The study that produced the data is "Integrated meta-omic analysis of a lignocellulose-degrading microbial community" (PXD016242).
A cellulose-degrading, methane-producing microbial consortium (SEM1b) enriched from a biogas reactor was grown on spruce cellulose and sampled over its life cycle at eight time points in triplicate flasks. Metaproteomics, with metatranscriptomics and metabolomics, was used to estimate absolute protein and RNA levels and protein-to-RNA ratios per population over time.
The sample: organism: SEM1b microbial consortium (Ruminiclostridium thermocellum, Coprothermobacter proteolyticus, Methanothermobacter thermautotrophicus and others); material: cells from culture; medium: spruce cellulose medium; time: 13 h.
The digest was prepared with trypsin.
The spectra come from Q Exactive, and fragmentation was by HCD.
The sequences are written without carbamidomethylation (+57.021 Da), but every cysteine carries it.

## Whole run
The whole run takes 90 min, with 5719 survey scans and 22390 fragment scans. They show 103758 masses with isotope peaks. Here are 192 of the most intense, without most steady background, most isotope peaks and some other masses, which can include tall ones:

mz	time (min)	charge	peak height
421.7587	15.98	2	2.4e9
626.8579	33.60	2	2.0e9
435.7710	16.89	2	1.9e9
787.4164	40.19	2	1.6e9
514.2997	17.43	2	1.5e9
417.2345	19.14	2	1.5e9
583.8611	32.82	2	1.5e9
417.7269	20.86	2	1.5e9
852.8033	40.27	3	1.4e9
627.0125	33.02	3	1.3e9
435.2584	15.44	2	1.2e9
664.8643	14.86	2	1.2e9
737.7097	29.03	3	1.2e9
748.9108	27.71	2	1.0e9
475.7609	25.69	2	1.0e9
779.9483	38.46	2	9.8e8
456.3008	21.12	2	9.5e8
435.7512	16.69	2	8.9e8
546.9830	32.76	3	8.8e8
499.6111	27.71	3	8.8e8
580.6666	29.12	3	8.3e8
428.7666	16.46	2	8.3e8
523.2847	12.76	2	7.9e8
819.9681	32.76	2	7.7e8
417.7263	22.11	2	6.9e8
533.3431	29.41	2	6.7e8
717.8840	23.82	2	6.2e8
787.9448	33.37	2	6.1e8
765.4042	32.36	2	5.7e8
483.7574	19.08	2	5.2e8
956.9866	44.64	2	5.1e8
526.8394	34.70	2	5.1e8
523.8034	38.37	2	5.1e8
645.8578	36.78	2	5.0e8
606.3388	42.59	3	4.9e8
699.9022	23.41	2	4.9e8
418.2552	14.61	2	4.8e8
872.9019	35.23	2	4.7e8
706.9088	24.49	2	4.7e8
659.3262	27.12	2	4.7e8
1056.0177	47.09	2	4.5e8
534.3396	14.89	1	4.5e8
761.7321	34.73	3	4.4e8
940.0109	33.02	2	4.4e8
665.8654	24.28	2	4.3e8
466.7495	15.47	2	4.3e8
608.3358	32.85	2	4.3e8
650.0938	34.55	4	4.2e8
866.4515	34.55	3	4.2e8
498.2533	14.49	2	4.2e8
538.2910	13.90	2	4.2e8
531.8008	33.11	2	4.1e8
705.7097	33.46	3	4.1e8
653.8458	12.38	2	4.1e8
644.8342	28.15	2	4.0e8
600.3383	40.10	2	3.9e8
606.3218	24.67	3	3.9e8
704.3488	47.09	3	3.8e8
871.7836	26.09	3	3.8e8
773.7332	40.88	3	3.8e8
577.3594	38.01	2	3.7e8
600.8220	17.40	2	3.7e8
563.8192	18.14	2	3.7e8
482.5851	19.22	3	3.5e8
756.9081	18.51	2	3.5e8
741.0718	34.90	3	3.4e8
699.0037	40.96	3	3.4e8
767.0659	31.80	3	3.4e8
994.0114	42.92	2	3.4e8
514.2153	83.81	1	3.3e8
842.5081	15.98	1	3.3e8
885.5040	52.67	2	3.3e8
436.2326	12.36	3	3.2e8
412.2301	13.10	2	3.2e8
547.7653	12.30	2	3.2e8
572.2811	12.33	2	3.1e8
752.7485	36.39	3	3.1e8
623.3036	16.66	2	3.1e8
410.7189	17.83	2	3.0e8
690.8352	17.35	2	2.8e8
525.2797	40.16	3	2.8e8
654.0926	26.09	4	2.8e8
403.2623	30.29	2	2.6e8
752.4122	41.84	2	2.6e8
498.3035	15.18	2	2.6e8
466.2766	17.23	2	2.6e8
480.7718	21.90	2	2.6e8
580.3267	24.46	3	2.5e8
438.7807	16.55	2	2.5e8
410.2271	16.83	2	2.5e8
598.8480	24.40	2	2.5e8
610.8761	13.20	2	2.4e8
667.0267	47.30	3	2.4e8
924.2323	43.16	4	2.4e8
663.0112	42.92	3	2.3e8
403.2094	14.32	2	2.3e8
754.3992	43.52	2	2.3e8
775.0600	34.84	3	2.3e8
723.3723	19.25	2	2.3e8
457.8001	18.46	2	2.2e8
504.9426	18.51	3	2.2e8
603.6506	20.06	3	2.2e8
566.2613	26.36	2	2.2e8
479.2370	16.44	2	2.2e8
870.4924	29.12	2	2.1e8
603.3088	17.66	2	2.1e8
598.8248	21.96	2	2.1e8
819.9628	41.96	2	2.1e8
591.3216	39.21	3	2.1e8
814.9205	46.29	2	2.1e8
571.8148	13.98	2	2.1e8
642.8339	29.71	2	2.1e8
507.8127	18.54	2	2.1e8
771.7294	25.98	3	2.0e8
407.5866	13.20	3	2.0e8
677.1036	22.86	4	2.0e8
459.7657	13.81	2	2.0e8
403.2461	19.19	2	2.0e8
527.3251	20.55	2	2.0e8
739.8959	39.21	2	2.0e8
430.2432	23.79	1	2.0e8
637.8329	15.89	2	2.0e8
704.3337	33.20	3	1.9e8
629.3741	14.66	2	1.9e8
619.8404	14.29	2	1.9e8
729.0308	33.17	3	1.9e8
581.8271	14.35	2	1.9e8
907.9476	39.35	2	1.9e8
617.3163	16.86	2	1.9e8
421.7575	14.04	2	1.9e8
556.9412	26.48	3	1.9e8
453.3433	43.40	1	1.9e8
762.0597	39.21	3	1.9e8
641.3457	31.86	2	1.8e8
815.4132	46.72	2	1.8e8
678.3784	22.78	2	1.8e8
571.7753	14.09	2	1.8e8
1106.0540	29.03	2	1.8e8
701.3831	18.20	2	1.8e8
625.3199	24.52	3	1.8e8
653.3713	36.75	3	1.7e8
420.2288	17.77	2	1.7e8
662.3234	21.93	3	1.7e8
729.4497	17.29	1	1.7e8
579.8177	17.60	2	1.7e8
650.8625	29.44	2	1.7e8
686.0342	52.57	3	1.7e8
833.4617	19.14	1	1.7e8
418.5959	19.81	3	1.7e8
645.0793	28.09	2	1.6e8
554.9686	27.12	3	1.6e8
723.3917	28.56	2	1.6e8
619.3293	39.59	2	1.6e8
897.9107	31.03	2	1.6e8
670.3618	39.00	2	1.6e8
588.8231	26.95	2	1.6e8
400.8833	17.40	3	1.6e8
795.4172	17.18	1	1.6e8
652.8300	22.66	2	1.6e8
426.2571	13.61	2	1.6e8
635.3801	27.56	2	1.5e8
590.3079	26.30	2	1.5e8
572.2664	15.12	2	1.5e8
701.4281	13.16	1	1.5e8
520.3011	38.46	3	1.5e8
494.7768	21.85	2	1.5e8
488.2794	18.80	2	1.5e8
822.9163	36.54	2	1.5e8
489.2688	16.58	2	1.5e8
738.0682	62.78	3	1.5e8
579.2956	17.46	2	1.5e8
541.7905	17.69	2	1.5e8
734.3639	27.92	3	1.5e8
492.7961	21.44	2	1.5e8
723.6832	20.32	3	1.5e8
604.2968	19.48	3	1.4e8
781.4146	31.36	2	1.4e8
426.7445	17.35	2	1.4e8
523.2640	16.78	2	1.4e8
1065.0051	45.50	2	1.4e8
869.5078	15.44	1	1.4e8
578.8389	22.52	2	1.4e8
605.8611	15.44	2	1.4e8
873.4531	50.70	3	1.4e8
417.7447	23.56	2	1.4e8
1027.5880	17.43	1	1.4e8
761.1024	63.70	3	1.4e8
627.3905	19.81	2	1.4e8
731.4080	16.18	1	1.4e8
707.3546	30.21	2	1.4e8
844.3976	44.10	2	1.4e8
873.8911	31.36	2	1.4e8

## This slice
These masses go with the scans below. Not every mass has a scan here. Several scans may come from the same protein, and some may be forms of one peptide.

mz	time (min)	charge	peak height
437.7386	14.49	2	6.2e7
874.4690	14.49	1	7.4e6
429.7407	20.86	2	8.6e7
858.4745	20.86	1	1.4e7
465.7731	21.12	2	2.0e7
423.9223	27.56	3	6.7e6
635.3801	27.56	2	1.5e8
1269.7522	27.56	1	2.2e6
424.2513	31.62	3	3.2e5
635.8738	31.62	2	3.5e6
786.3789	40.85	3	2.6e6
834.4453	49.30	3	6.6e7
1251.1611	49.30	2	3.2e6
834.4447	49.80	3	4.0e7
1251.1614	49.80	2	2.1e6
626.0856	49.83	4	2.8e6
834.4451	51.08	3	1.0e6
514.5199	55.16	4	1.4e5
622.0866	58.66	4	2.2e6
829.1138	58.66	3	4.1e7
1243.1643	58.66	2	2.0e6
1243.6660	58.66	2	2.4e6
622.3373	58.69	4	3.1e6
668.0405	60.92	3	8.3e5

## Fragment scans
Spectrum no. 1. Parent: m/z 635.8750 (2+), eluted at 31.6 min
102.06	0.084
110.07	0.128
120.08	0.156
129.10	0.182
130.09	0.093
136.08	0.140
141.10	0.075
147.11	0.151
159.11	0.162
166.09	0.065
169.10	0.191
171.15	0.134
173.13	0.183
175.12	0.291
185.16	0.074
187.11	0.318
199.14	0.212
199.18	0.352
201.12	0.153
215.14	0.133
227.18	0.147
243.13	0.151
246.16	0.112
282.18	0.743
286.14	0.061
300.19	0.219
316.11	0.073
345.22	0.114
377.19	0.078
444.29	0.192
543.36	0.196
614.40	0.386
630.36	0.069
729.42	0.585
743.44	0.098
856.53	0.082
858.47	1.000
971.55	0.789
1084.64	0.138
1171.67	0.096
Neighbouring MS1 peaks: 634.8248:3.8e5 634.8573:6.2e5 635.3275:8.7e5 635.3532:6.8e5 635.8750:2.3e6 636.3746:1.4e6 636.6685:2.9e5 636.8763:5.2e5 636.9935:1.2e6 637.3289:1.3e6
Fragment assignments: y1 +R (175.12) | y2 +A (246.16) | y3 +V (345.22) | y4 +V (444.29) | y5 +V (543.36) | y6 +A (614.40) | y7 +N(+0.98) (729.42) | y8 +E (858.47) | y9 +I (971.55) | y10 +I (1084.64) | y11 +S (1171.67) | b2 +VS (187.11) | b3 +I (300.19) | b2-H2O (169.10) | b3-H2O (282.18) | a2 (159.11) | internal VV-CO (171.15) | internal SI-CO (173.13) | internal VV (199.14) | internal II-CO (199.18) | internal SI (201.12) | internal IE-CO (215.14) | internal II (227.18) | internal IE (243.13) | internal N(+0.98)AV (286.14) | internal EN(+0.98)A (316.11) | imm(E) (102.06)
Leading candidate: VSIIEN(+0.98)AVVVAR, confident
From: Phosphate butyryltransferase (ptb2, B5YA15, Coprothermobacter proteolyticus)

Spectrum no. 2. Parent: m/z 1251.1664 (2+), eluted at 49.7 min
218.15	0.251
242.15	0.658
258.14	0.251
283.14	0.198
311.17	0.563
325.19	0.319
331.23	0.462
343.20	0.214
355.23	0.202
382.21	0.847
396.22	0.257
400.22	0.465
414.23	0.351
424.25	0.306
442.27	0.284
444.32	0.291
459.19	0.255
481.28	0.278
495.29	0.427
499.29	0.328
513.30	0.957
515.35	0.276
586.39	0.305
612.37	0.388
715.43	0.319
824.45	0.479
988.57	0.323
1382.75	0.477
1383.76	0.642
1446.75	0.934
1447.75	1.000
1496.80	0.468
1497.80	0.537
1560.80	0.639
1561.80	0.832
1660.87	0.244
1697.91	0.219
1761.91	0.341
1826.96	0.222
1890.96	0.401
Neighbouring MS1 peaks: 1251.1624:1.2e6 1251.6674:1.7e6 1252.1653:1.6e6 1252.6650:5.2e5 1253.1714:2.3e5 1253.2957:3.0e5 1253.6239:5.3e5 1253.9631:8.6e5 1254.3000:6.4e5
Fragment assignments: y2 +AK (218.15) | y3 +L (331.23) | y4 +I (444.32) | y5 +A (515.35) | y6 +A (586.39) | y7 +E (715.43) | y10 +SSV (988.57) | y14 (1446.75) | y15 +N (1560.80) | b3 +VAA (242.15) | b4 +L (355.23) | b5 +S (442.27) | b6 +A (513.30) | b7 +V (612.37) | y14-CH4SO (1382.75) | y15-CH4SO (1496.80) | b5-H2O (424.25) | b6-H2O (495.29) | b9-H2O (824.45) | internal SAV (258.14) | internal VNP (311.17) | internal AALS (343.20) | internal PDM(+15.99)V (459.19) | y14-CH4SO 13C (1383.76) | y14 13C (1447.75) | y15-CH4SO 13C (1497.80) | y15 13C (1561.80)
Leading candidate: VAALSAVETVNPDM(+15.99)VSSVEAAILAK, confident
From: Phosphate butyryltransferase (ptb2, B5YA15, Coprothermobacter proteolyticus)

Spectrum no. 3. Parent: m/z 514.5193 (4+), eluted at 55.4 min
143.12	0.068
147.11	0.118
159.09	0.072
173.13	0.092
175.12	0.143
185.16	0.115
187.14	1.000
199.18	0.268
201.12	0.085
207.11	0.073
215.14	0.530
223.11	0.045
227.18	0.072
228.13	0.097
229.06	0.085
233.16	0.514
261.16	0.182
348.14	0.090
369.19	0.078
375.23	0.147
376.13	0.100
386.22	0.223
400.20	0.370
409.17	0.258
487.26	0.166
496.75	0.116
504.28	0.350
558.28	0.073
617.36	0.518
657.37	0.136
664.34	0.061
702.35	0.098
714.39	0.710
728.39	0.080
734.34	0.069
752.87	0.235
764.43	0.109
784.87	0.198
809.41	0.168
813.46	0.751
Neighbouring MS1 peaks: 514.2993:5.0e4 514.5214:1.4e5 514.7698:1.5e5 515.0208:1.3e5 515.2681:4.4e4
Fragment assignments: none made
Leading candidate: no peptide assigned

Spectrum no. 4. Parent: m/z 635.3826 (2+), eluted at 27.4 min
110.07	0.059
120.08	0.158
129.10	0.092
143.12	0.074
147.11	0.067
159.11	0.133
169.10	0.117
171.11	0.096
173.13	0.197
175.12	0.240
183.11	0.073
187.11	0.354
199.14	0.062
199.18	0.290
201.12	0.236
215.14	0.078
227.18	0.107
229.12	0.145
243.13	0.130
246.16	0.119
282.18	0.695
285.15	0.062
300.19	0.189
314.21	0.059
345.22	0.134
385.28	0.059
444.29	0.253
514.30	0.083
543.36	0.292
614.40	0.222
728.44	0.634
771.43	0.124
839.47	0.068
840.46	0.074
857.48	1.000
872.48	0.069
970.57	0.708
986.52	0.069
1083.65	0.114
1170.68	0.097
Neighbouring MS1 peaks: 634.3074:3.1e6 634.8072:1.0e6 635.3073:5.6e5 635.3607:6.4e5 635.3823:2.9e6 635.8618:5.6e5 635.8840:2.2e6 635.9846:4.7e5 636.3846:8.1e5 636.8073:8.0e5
Relative to scan 1, this peptide measures about 0.98 Da lighter. Shared peaks include scan 1's b2, b3, y1, y2, y3, y4, y5 and y6. Shifted by that mass: scan 1's y7 to 728.44, y8 to 857.48, y9 to 970.57, y10 to 1083.65, y11 to 1170.68.
Fragment assignments: y1 +R (175.12) | y2 +A (246.16) | y3 +V (345.22) | y4 +V (444.29) | y5 +V (543.36) | y6 +A (614.40) | y7 +N (728.44) | y8 +E (857.48) | y9 +I (970.57) | y10 +I (1083.65) | y11 +S (1170.68) | b2 +VS (187.11) | b3 +I (300.19) | y8-H2O (839.47) | y8-NH3 (840.46) | b2-H2O (169.10) | b3-H2O (282.18) | a2 (159.11) | internal SI-CO (173.13) | internal SI-H2O (183.11) | internal VV (199.14) | internal II-CO (199.18) | internal SI (201.12) | internal IE-CO (215.14) | internal II (227.18) | internal IE (243.13) | internal NAV (285.15) | internal SII (314.21)
Leading candidate: VSIIENAVVVAR, confident
From: Phosphate butyryltransferase (ptb2, B5YA15, Coprothermobacter proteolyticus)
Probably mixed in: IGLNTGSLPLER (2+), giving b2 (171.11) | y4 (514.30) | y7 (771.43) | y8 (872.48) | y9 (986.52)

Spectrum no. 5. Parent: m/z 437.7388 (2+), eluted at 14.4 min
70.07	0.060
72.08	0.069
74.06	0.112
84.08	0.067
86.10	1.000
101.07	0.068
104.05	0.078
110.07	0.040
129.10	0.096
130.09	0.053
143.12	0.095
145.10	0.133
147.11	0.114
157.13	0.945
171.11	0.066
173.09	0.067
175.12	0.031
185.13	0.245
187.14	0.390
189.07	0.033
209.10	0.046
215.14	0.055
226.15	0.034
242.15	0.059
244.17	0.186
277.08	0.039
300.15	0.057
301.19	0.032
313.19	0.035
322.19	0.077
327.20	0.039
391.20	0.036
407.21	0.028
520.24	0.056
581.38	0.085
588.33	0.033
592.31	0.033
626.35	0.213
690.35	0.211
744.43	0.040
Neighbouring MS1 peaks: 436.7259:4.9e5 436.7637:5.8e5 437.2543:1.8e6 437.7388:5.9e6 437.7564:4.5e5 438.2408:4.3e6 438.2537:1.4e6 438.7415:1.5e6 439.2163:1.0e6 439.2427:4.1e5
Fragment assignments: y1 +K (147.11) | y2 +P (244.17) | y3 +M(+15.99) (391.20) | y4 +E (520.24) | y6 +GI (690.35) | b2 +AL (185.13) | b3 +G (242.15) | y1-H2O (129.10) | y1-NH3 (130.09) | y2-H2O (226.15) | y3-CH4SO (327.20) | y6-CH4SO (626.35) | a2 (157.13) | internal LG-CO (143.12) | internal LG (171.11) | internal EM(+15.99) (277.08) | internal GIE (300.15) | imm(P) (70.07) | imm(K-NH3) (84.08) | imm(L/I) (86.10) | imm(M) (104.05)
Leading candidate: ALGIEM(+15.99)PK, confident
From: Phosphate butyryltransferase (ptb2, B5YA15, Coprothermobacter proteolyticus)

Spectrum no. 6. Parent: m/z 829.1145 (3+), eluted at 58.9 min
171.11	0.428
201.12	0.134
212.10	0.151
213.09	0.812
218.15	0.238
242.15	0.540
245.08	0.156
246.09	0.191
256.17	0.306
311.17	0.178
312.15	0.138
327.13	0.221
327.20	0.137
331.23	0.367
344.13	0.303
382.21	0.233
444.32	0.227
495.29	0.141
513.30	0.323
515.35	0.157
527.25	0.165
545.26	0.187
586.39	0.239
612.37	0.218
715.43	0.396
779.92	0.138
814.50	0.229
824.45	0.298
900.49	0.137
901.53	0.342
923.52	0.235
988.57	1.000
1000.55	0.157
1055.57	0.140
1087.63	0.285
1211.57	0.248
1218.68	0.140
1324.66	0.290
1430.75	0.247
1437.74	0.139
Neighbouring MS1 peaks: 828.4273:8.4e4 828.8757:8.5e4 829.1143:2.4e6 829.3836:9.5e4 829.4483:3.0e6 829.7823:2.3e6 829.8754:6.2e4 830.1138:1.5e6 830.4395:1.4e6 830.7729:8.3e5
Relative to scan 2, the neutral mass is about 16.00 Da lighter. The peaks in common include that scan's b7, y2, y3, y4, y5, y6, y7 and y10. Shifted by that mass: scan 2's y14 to 1430.75.
Fragment assignments: y2 +AK (218.15) | y3 +L (331.23) | y4 +I (444.32) | y5 +A (515.35) | y6 +A (586.39) | y7 +E (715.43) | y8 +V (814.50) | y9 +S (901.53) | y10 +S (988.57) | y11 +V (1087.63) | y12 +M (1218.68) | y14 +PD (1430.75) | b2 +VA (171.11) | b3 +A (242.15) | b6 +LSA (513.30) | b7 +V (612.37) | b11 (1055.57) | y2-NH3 (201.12) | b6-H2O (495.29) | b9-H2O (824.45) | b10-H2O (923.52) | internal NP (212.10) | internal PD (213.09) | internal AAL (256.17) | internal VNP (311.17) | internal NPD (327.13) | internal PDM (344.13)
Leading candidate: VAALSAVETVNPDMVSSVEAAILAK, confident
From: Phosphate butyryltransferase (ptb2, B5YA15, Coprothermobacter proteolyticus)

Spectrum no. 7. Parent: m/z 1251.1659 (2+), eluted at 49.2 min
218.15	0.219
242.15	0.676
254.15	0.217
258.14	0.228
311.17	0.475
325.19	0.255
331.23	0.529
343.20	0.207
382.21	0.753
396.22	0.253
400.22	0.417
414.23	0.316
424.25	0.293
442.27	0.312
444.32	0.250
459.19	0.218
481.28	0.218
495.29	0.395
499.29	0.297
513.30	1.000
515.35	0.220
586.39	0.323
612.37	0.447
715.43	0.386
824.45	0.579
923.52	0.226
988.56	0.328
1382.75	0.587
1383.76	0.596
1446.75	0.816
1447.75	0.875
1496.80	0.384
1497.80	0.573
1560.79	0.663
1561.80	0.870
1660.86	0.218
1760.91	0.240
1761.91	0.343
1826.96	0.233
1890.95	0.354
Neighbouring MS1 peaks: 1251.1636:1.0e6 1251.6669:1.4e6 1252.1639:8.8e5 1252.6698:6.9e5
Same precursor as scan 2 and at about the same time. Recurring here: scan 2's y3, y4, y5, y6, y7, y10, y14 and y15.
Fragment assignments: y2 +AK (218.15) | y3 +L (331.23) | y4 +I (444.32) | y5 +A (515.35) | y6 +A (586.39) | y7 +E (715.43) | y10 +SSV (988.56) | y14 (1446.75) | y15 +N (1560.79) | y17 +TV (1760.91) | b3 +VAA (242.15) | b5 +LS (442.27) | b6 +A (513.30) | b7 +V (612.37) | y14-CH4SO (1382.75) | y15-CH4SO (1496.80) | b5-H2O (424.25) | b6-H2O (495.29) | b9-H2O (824.45) | b10-H2O (923.52) | internal SAV (258.14) | internal VNP (311.17) | internal AALS (343.20) | internal PDM(+15.99)V (459.19) | y14-CH4SO 13C (1383.76) | y14 13C (1447.75) | y15-CH4SO 13C (1497.80) | y15 13C (1561.80) | y17 13C (1761.91)
Leading candidate: VAALSAVETVNPDM(+15.99)VSSVEAAILAK, confident
From: Phosphate butyryltransferase (ptb2, B5YA15, Coprothermobacter proteolyticus)

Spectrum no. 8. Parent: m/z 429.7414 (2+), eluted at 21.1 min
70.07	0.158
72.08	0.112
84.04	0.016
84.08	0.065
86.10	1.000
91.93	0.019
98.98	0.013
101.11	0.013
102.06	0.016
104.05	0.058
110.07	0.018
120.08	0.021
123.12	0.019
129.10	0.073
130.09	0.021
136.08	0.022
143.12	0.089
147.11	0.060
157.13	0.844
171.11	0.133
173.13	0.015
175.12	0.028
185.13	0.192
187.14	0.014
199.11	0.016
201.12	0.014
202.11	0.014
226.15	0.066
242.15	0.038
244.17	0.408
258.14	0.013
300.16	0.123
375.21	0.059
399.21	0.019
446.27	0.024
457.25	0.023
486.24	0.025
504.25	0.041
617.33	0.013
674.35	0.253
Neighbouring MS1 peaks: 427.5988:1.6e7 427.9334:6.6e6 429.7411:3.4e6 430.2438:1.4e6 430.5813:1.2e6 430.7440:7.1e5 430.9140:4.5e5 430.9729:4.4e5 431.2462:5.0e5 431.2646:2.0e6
Against scan 5, this peptide measures about 15.99 Da lighter. Recurring here: that scan's b2, b3, y1 and y2. Moved by the same mass: that scan's y3 to 375.21, y4 to 504.25, y6 to 674.35.
Fragment assignments: y1 +K (147.11) | y2 +P (244.17) | y3 +M (375.21) | y4 +E (504.25) | y5 +I (617.33) | y6 +G (674.35) | b2 +AL (185.13) | b3 +G (242.15) | y1-H2O (129.10) | y1-NH3 (130.09) | y2-H2O (226.15) | y4-H2O (486.24) | a2 (157.13) | internal LG-CO (143.12) | internal LG (171.11) | internal GIE (300.16) | imm(P) (70.07) | imm(E-H2O) (84.04) | imm(K-NH3) (84.08) | imm(L/I) (86.10) | imm(K) (101.11) | imm(E) (102.06) | imm(M) (104.05)
Leading candidate: ALGIEMPK, confident
From: Phosphate butyryltransferase (ptb2, B5YA15, Coprothermobacter proteolyticus)

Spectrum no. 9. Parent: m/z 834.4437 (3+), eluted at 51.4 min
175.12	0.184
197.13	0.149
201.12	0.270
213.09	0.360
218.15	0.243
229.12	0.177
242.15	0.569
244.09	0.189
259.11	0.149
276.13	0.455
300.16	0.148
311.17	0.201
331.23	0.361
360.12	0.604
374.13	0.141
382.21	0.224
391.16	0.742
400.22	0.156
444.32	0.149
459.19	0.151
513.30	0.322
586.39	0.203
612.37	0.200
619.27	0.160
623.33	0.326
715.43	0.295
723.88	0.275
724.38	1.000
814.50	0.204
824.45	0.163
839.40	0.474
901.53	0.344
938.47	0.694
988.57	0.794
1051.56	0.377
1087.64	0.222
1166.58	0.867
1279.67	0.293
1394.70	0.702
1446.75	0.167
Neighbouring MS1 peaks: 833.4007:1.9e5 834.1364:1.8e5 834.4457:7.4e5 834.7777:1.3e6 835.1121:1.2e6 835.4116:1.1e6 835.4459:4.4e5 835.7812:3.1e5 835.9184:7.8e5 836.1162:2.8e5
The same neutral mass as scan 7, at another charge, but 2 min later. Shared peaks include that scan's b7, y2, y3, y4, y6, y7, y10 and y14.
Fragment assignments: y2 +AK (218.15) | y3 +L (331.23) | y4 +I (444.32) | y6 +AA (586.39) | y7 +E (715.43) | y8 +V (814.50) | y9 +S (901.53) | y10 +S (988.57) | y11 +V (1087.64) | y14 +PDM(+15.99) (1446.75) | y14++ (723.88) | b3 +VAA (242.15) | b6 +LSA (513.30) | b7 +V (612.37) | y2-NH3 (201.12) | b9-H2O (824.45) | internal AVE (300.16) | internal VNP (311.17) | internal PDM(+15.99) (360.12) | internal PDM(+15.99)V (459.19)
Leading candidate: VAALSAVETVNPDM(+15.99)VSSVEAAILAK, confident
From: Phosphate butyryltransferase (ptb2, B5YA15, Coprothermobacter proteolyticus)

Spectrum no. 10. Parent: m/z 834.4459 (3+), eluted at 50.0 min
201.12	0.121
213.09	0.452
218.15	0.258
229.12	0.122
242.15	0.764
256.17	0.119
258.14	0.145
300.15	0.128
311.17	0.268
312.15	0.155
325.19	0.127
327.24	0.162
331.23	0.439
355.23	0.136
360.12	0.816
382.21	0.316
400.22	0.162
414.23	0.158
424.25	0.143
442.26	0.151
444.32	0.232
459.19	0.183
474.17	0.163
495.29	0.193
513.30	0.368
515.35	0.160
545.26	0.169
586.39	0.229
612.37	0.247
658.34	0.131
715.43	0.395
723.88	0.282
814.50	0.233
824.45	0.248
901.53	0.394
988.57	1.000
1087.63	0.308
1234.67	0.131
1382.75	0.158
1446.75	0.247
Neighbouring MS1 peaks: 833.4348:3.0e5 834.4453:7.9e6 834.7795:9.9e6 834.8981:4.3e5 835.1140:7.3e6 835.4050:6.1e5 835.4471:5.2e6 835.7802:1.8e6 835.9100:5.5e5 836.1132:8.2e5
Same neutral mass as scan 7, at another charge. Shared peaks include that scan's y2, y3, y4, y5, y6, y7, y10 and y14.
Fragment assignments: y2 +AK (218.15) | y3 +L (331.23) | y4 +I (444.32) | y5 +A (515.35) | y6 +A (586.39) | y7 +E (715.43) | y8 +V (814.50) | y9 +S (901.53) | y10 +S (988.57) | y11 +V (1087.63) | y12 +M(+15.99) (1234.67) | y14 +PD (1446.75) | y14++ (723.88) | b3 +VAA (242.15) | b4 +L (355.23) | b5 +S (442.26) | b6 +A (513.30) | b7 +V (612.37) | y2-NH3 (201.12) | y14-CH4SO (1382.75) | b5-H2O (424.25) | b6-H2O (495.29) | b9-H2O (824.45) | a4 (327.24) | internal PD (213.09) | internal VE (229.12) | internal AAL (256.17) | internal SAV (258.14) | internal AVE (300.15) | internal VNP (311.17) | internal PDM(+15.99) (360.12) | internal PDM(+15.99)V (459.19) | internal NPDM(+15.99) (474.17)
Leading candidate: VAALSAVETVNPDM(+15.99)VSSVEAAILAK, confident
From: Phosphate butyryltransferase (ptb2, B5YA15, Coprothermobacter proteolyticus)

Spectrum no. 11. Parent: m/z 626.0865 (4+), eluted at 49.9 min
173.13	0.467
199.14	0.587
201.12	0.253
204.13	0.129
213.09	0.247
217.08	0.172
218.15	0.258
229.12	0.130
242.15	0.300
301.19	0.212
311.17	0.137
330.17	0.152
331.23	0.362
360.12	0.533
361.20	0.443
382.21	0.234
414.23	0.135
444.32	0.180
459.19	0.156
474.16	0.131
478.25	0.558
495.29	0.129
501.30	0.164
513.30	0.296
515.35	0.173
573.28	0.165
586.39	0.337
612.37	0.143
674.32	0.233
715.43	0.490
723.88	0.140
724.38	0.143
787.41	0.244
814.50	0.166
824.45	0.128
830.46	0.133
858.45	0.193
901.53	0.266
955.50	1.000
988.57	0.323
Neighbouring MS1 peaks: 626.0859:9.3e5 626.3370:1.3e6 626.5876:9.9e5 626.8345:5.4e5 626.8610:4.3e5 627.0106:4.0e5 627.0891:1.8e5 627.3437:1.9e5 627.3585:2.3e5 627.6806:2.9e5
The same neutral mass as scan 7, at another charge. Recurring here: scan 7's b7, y2, y3, y4, y5, y6, y7 and y10.
Fragment assignments: y2 +AK (218.15) | y3 +L (331.23) | y4 +I (444.32) | y5 +A (515.35) | y6 +A (586.39) | y7 +E (715.43) | y8 +V (814.50) | y9 +S (901.53) | y10 +S (988.57) | y14++ (723.88) | b3 +VAA (242.15) | b6 +LSA (513.30) | b7 +V (612.37) | y2-NH3 (201.12) | b6-H2O (495.29) | b9-H2O (824.45) | internal VNP (311.17) | internal VET (330.17) | internal PDM(+15.99) (360.12) | internal PDM(+15.99)V (459.19) | internal NPDM(+15.99) (474.16) | y14++ 13C (724.38)
Leading candidate: VAALSAVETVNPDM(+15.99)VSSVEAAILAK, confident
From: Phosphate butyryltransferase (ptb2, B5YA15, Coprothermobacter proteolyticus)

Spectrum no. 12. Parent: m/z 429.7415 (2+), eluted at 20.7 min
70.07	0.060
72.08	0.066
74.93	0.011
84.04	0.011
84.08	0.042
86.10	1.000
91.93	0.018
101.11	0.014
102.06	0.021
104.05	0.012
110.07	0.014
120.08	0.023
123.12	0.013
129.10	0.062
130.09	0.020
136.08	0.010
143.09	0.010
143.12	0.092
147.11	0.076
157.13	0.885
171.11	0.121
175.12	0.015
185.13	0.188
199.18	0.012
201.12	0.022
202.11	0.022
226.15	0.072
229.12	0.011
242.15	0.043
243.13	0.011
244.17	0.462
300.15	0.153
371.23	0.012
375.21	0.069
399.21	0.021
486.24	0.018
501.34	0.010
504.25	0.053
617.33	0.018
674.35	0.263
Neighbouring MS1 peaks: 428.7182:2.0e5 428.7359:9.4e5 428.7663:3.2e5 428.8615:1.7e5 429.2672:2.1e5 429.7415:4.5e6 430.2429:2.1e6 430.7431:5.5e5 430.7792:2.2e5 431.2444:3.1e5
The same precursor as scan 8 and at about the same time. Shared peaks include scan 8's b2, b3, y1, y2, y3, y4, y5 and y6.
Fragment assignments: y1 +K (147.11) | y2 +P (244.17) | y3 +M (375.21) | y4 +E (504.25) | y5 +I (617.33) | y6 +G (674.35) | b2 +AL (185.13) | b3 +G (242.15) | y1-H2O (129.10) | y1-NH3 (130.09) | y2-H2O (226.15) | y4-H2O (486.24) | a2 (157.13) | internal LG-CO (143.12) | internal LG (171.11) | internal IE (243.13) | internal GIE (300.15) | imm(P) (70.07) | imm(E-H2O) (84.04) | imm(K-NH3) (84.08) | imm(L/I) (86.10) | imm(K) (101.11) | imm(E) (102.06) | imm(M) (104.05)
Leading candidate: ALGIEMPK, confident
From: Phosphate butyryltransferase (ptb2, B5YA15, Coprothermobacter proteolyticus)

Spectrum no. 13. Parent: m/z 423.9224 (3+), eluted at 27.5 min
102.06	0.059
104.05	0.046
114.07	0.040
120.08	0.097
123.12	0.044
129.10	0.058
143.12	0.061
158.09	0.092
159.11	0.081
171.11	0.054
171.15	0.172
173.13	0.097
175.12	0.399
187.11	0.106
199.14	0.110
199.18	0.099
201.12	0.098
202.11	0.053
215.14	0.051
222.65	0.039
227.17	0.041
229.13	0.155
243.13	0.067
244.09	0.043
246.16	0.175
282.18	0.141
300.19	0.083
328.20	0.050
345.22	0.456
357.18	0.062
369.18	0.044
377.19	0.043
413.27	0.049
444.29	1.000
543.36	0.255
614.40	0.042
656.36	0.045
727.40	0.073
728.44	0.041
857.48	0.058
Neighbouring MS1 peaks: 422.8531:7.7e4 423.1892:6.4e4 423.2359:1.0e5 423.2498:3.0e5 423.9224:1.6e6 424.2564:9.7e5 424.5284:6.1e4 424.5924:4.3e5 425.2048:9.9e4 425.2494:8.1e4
The same neutral mass as scan 4, at another charge and at about the same time. The peaks in common include scan 4's y1, y2, y3, y4, y5, y6, y7 and y8.
Fragment assignments: y1 +R (175.12) | y2 +A (246.16) | y3 +V (345.22) | y4 +V (444.29) | y4++ (222.65) | y5 +V (543.36) | y6 +A (614.40) | y7 +N (728.44) | y8 +E (857.48) | b2 +VS (187.11) | b3 +I (300.19) | b4 +I (413.27) | b6 +EN (656.36) | b7 +A (727.40) | y1-NH3 (158.09) | y2-NH3 (229.13) | y3-NH3 (328.20) | b3-H2O (282.18) | a2 (159.11) | internal AV-CO (143.12) | internal AV (171.11) | internal VV-CO (171.15) | internal SI-CO (173.13) | internal VV (199.14) | internal II-CO (199.18) | internal SI (201.12) | internal IE-CO (215.14) | internal II (227.17) | internal IE (243.13) | internal EN (244.09) | internal IEN (357.18) | imm(E) (102.06)
Leading candidate: VSIIENAVVVAR, confident
From: Phosphate butyryltransferase (ptb2, B5YA15, Coprothermobacter proteolyticus)

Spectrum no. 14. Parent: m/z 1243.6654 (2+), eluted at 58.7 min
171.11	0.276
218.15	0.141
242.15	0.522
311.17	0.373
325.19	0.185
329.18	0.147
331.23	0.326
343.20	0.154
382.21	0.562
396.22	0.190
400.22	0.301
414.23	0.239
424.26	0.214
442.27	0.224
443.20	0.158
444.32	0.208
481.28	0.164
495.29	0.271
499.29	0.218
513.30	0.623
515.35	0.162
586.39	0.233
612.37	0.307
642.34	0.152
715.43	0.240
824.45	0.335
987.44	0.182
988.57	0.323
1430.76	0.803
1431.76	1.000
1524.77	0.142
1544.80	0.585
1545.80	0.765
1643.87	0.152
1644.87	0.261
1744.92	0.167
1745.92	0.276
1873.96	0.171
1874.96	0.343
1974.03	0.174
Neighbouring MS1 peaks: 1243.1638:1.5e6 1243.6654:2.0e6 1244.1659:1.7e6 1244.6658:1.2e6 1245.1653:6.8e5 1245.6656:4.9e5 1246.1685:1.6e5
Fragment assignments: y2 +AK (218.15) | y3 +L (331.23) | y4 +I (444.32) | y5 +A (515.35) | y6 +A (586.39) | y7 +E (715.43) | y10 +SSV (988.57) | y14 (1430.76) | y15 +N (1544.80) | y16 +V (1643.87) | y17 +T (1744.92) | y18 +E (1873.96) | b2 +VA (171.11) | b3 +A (242.15) | b5 +LS (442.27) | b6 +A (513.30) | b7 +V (612.37) | b5-H2O (424.26) | b6-H2O (495.29) | b9-H2O (824.45) | internal VNP (311.17) | internal AALS (343.20) | internal PDMV (443.20) | y14 13C (1431.76) | y15 13C (1545.80) | y16 13C (1644.87) | y17 13C (1745.92) | y18 13C (1874.96)
Leading candidate: VAALSAVETVNPDMVSSVEAAILAK via the M+1 peak, confident
From: Phosphate butyryltransferase (ptb2, B5YA15, Coprothermobacter proteolyticus)

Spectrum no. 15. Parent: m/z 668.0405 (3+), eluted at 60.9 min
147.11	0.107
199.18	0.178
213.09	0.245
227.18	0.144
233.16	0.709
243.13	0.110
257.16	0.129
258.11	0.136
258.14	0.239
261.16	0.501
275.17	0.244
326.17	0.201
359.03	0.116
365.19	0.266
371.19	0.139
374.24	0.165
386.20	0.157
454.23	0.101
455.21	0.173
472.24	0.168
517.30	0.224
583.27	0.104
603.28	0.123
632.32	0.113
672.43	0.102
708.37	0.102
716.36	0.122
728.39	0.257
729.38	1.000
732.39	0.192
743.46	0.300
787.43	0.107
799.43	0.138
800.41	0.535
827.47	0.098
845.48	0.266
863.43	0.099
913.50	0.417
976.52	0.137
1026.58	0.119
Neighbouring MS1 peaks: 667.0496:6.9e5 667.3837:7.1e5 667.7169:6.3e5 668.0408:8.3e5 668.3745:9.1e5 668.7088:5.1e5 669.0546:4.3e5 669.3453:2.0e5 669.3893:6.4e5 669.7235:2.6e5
Fragment assignments: y1 +K (147.11) | y2 +Q (275.17) | y4 +LQ(+0.98) (517.30) | y5 +D (632.32) | y6 +P (729.38) | y6++ (365.19) | y7 +A (800.41) | y8 +I (913.50) | y9 +I (1026.58) | b2 +FI (261.16) | b3 +I (374.24) | b8 (845.48) | b9 +M (976.52) | y2-H2O (257.16) | y2-NH3 (258.14) | y3-H2O (386.20) | b8-H2O (827.47) | a2 (233.16) | internal II-CO (199.18) | internal PD (213.09) | internal II (227.18) | internal LQ(+0.98) (243.13) | internal Q(+0.98)Q (258.11) | internal PDL (326.17) | internal LQ(+0.98)Q (371.19) | internal PDLQ(+0.98) (455.21) | internal PDLQ(+0.98)Q (583.27)
Leading candidate: FIILTDAAMIIAPDLQ(+0.98)QK, fairly confident
From: Phosphate butyryltransferase (ptb2, B5YA15, Coprothermobacter proteolyticus)

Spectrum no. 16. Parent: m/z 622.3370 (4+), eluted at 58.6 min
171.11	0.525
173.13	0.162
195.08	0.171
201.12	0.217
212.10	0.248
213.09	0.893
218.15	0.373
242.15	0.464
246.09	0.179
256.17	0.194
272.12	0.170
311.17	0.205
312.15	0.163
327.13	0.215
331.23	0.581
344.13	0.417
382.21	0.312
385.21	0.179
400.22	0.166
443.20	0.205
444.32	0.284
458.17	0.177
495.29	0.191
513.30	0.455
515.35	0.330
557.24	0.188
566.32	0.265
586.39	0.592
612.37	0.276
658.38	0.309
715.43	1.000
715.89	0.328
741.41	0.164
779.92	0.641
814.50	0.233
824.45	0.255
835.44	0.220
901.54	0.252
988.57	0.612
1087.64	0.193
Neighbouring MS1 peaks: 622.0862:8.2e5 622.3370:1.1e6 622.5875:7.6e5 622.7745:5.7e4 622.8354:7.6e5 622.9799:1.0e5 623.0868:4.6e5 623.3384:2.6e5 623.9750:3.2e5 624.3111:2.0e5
Fragment assignments: y2 +AK (218.15) | y3 +L (331.23) | y4 +I (444.32) | y5 +A (515.35) | y6 +A (586.39) | y7 +E (715.43) | y8 +V (814.50) | y9 +S (901.54) | y10 +S (988.57) | y11 +V (1087.64) | b2 +VA (171.11) | b3 +A (242.15) | b6 +LSA (513.30) | b7 +V (612.37) | b8 +E (741.41) | y2-NH3 (201.12) | b6-H2O (495.29) | b9-H2O (824.45) | internal NP (212.10) | internal PD (213.09) | internal AAL (256.17) | internal EAA (272.12) | internal VNP (311.17) | internal NPD (327.13) | internal PDM (344.13) | internal EAAI (385.21) | internal PDMV (443.20) | internal NPDM (458.17)
Leading candidate: VAALSAVETVNPDMVSSVEAAILAK via the M+1 peak, confident
From: Phosphate butyryltransferase (ptb2, B5YA15, Coprothermobacter proteolyticus)

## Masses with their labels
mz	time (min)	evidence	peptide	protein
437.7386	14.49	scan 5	ALGIEM(+15.99)PK	ptb2
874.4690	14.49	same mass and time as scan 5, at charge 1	ALGIEM(+15.99)PK	ptb2
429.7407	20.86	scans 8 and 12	ALGIEMPK	ptb2
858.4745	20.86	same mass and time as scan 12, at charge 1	ALGIEMPK	ptb2
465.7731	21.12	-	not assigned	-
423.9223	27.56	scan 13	VSIIENAVVVAR	ptb2
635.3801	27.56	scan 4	VSIIENAVVVAR	ptb2
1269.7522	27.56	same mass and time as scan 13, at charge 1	VSIIENAVVVAR	ptb2
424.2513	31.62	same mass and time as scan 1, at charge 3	VSIIEN(+0.98)AVVVAR	ptb2
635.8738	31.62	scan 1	VSIIEN(+0.98)AVVVAR	ptb2
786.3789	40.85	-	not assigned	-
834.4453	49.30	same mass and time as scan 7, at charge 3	VAALSAVETVNPDM(+15.99)VSSVEAAILAK	ptb2
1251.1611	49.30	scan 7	VAALSAVETVNPDM(+15.99)VSSVEAAILAK	ptb2
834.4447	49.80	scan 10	VAALSAVETVNPDM(+15.99)VSSVEAAILAK	ptb2
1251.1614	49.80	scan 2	VAALSAVETVNPDM(+15.99)VSSVEAAILAK	ptb2
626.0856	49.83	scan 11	VAALSAVETVNPDM(+15.99)VSSVEAAILAK	ptb2
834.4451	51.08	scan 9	VAALSAVETVNPDM(+15.99)VSSVEAAILAK	ptb2
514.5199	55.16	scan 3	not assigned	-
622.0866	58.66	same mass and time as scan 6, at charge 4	VAALSAVETVNPDMVSSVEAAILAK	ptb2
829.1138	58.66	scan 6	VAALSAVETVNPDMVSSVEAAILAK	ptb2
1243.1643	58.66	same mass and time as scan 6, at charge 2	VAALSAVETVNPDMVSSVEAAILAK	ptb2
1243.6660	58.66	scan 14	VAALSAVETVNPDMVSSVEAAILAK via the M+1 peak	ptb2
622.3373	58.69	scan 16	VAALSAVETVNPDMVSSVEAAILAK via the M+1 peak	ptb2
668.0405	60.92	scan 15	FIILTDAAMIIAPDLQ(+0.98)QK	ptb2

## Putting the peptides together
- Scans 1, 2, 4, 5, 6, 7, 8, 9, 10, 11, 12, 13, 14, 15 and 16: 4 peptides of Phosphate butyryltransferase (ptb2, B5YA15, Coprothermobacter proteolyticus). These scans cover residues 136-198 of its 303 residues.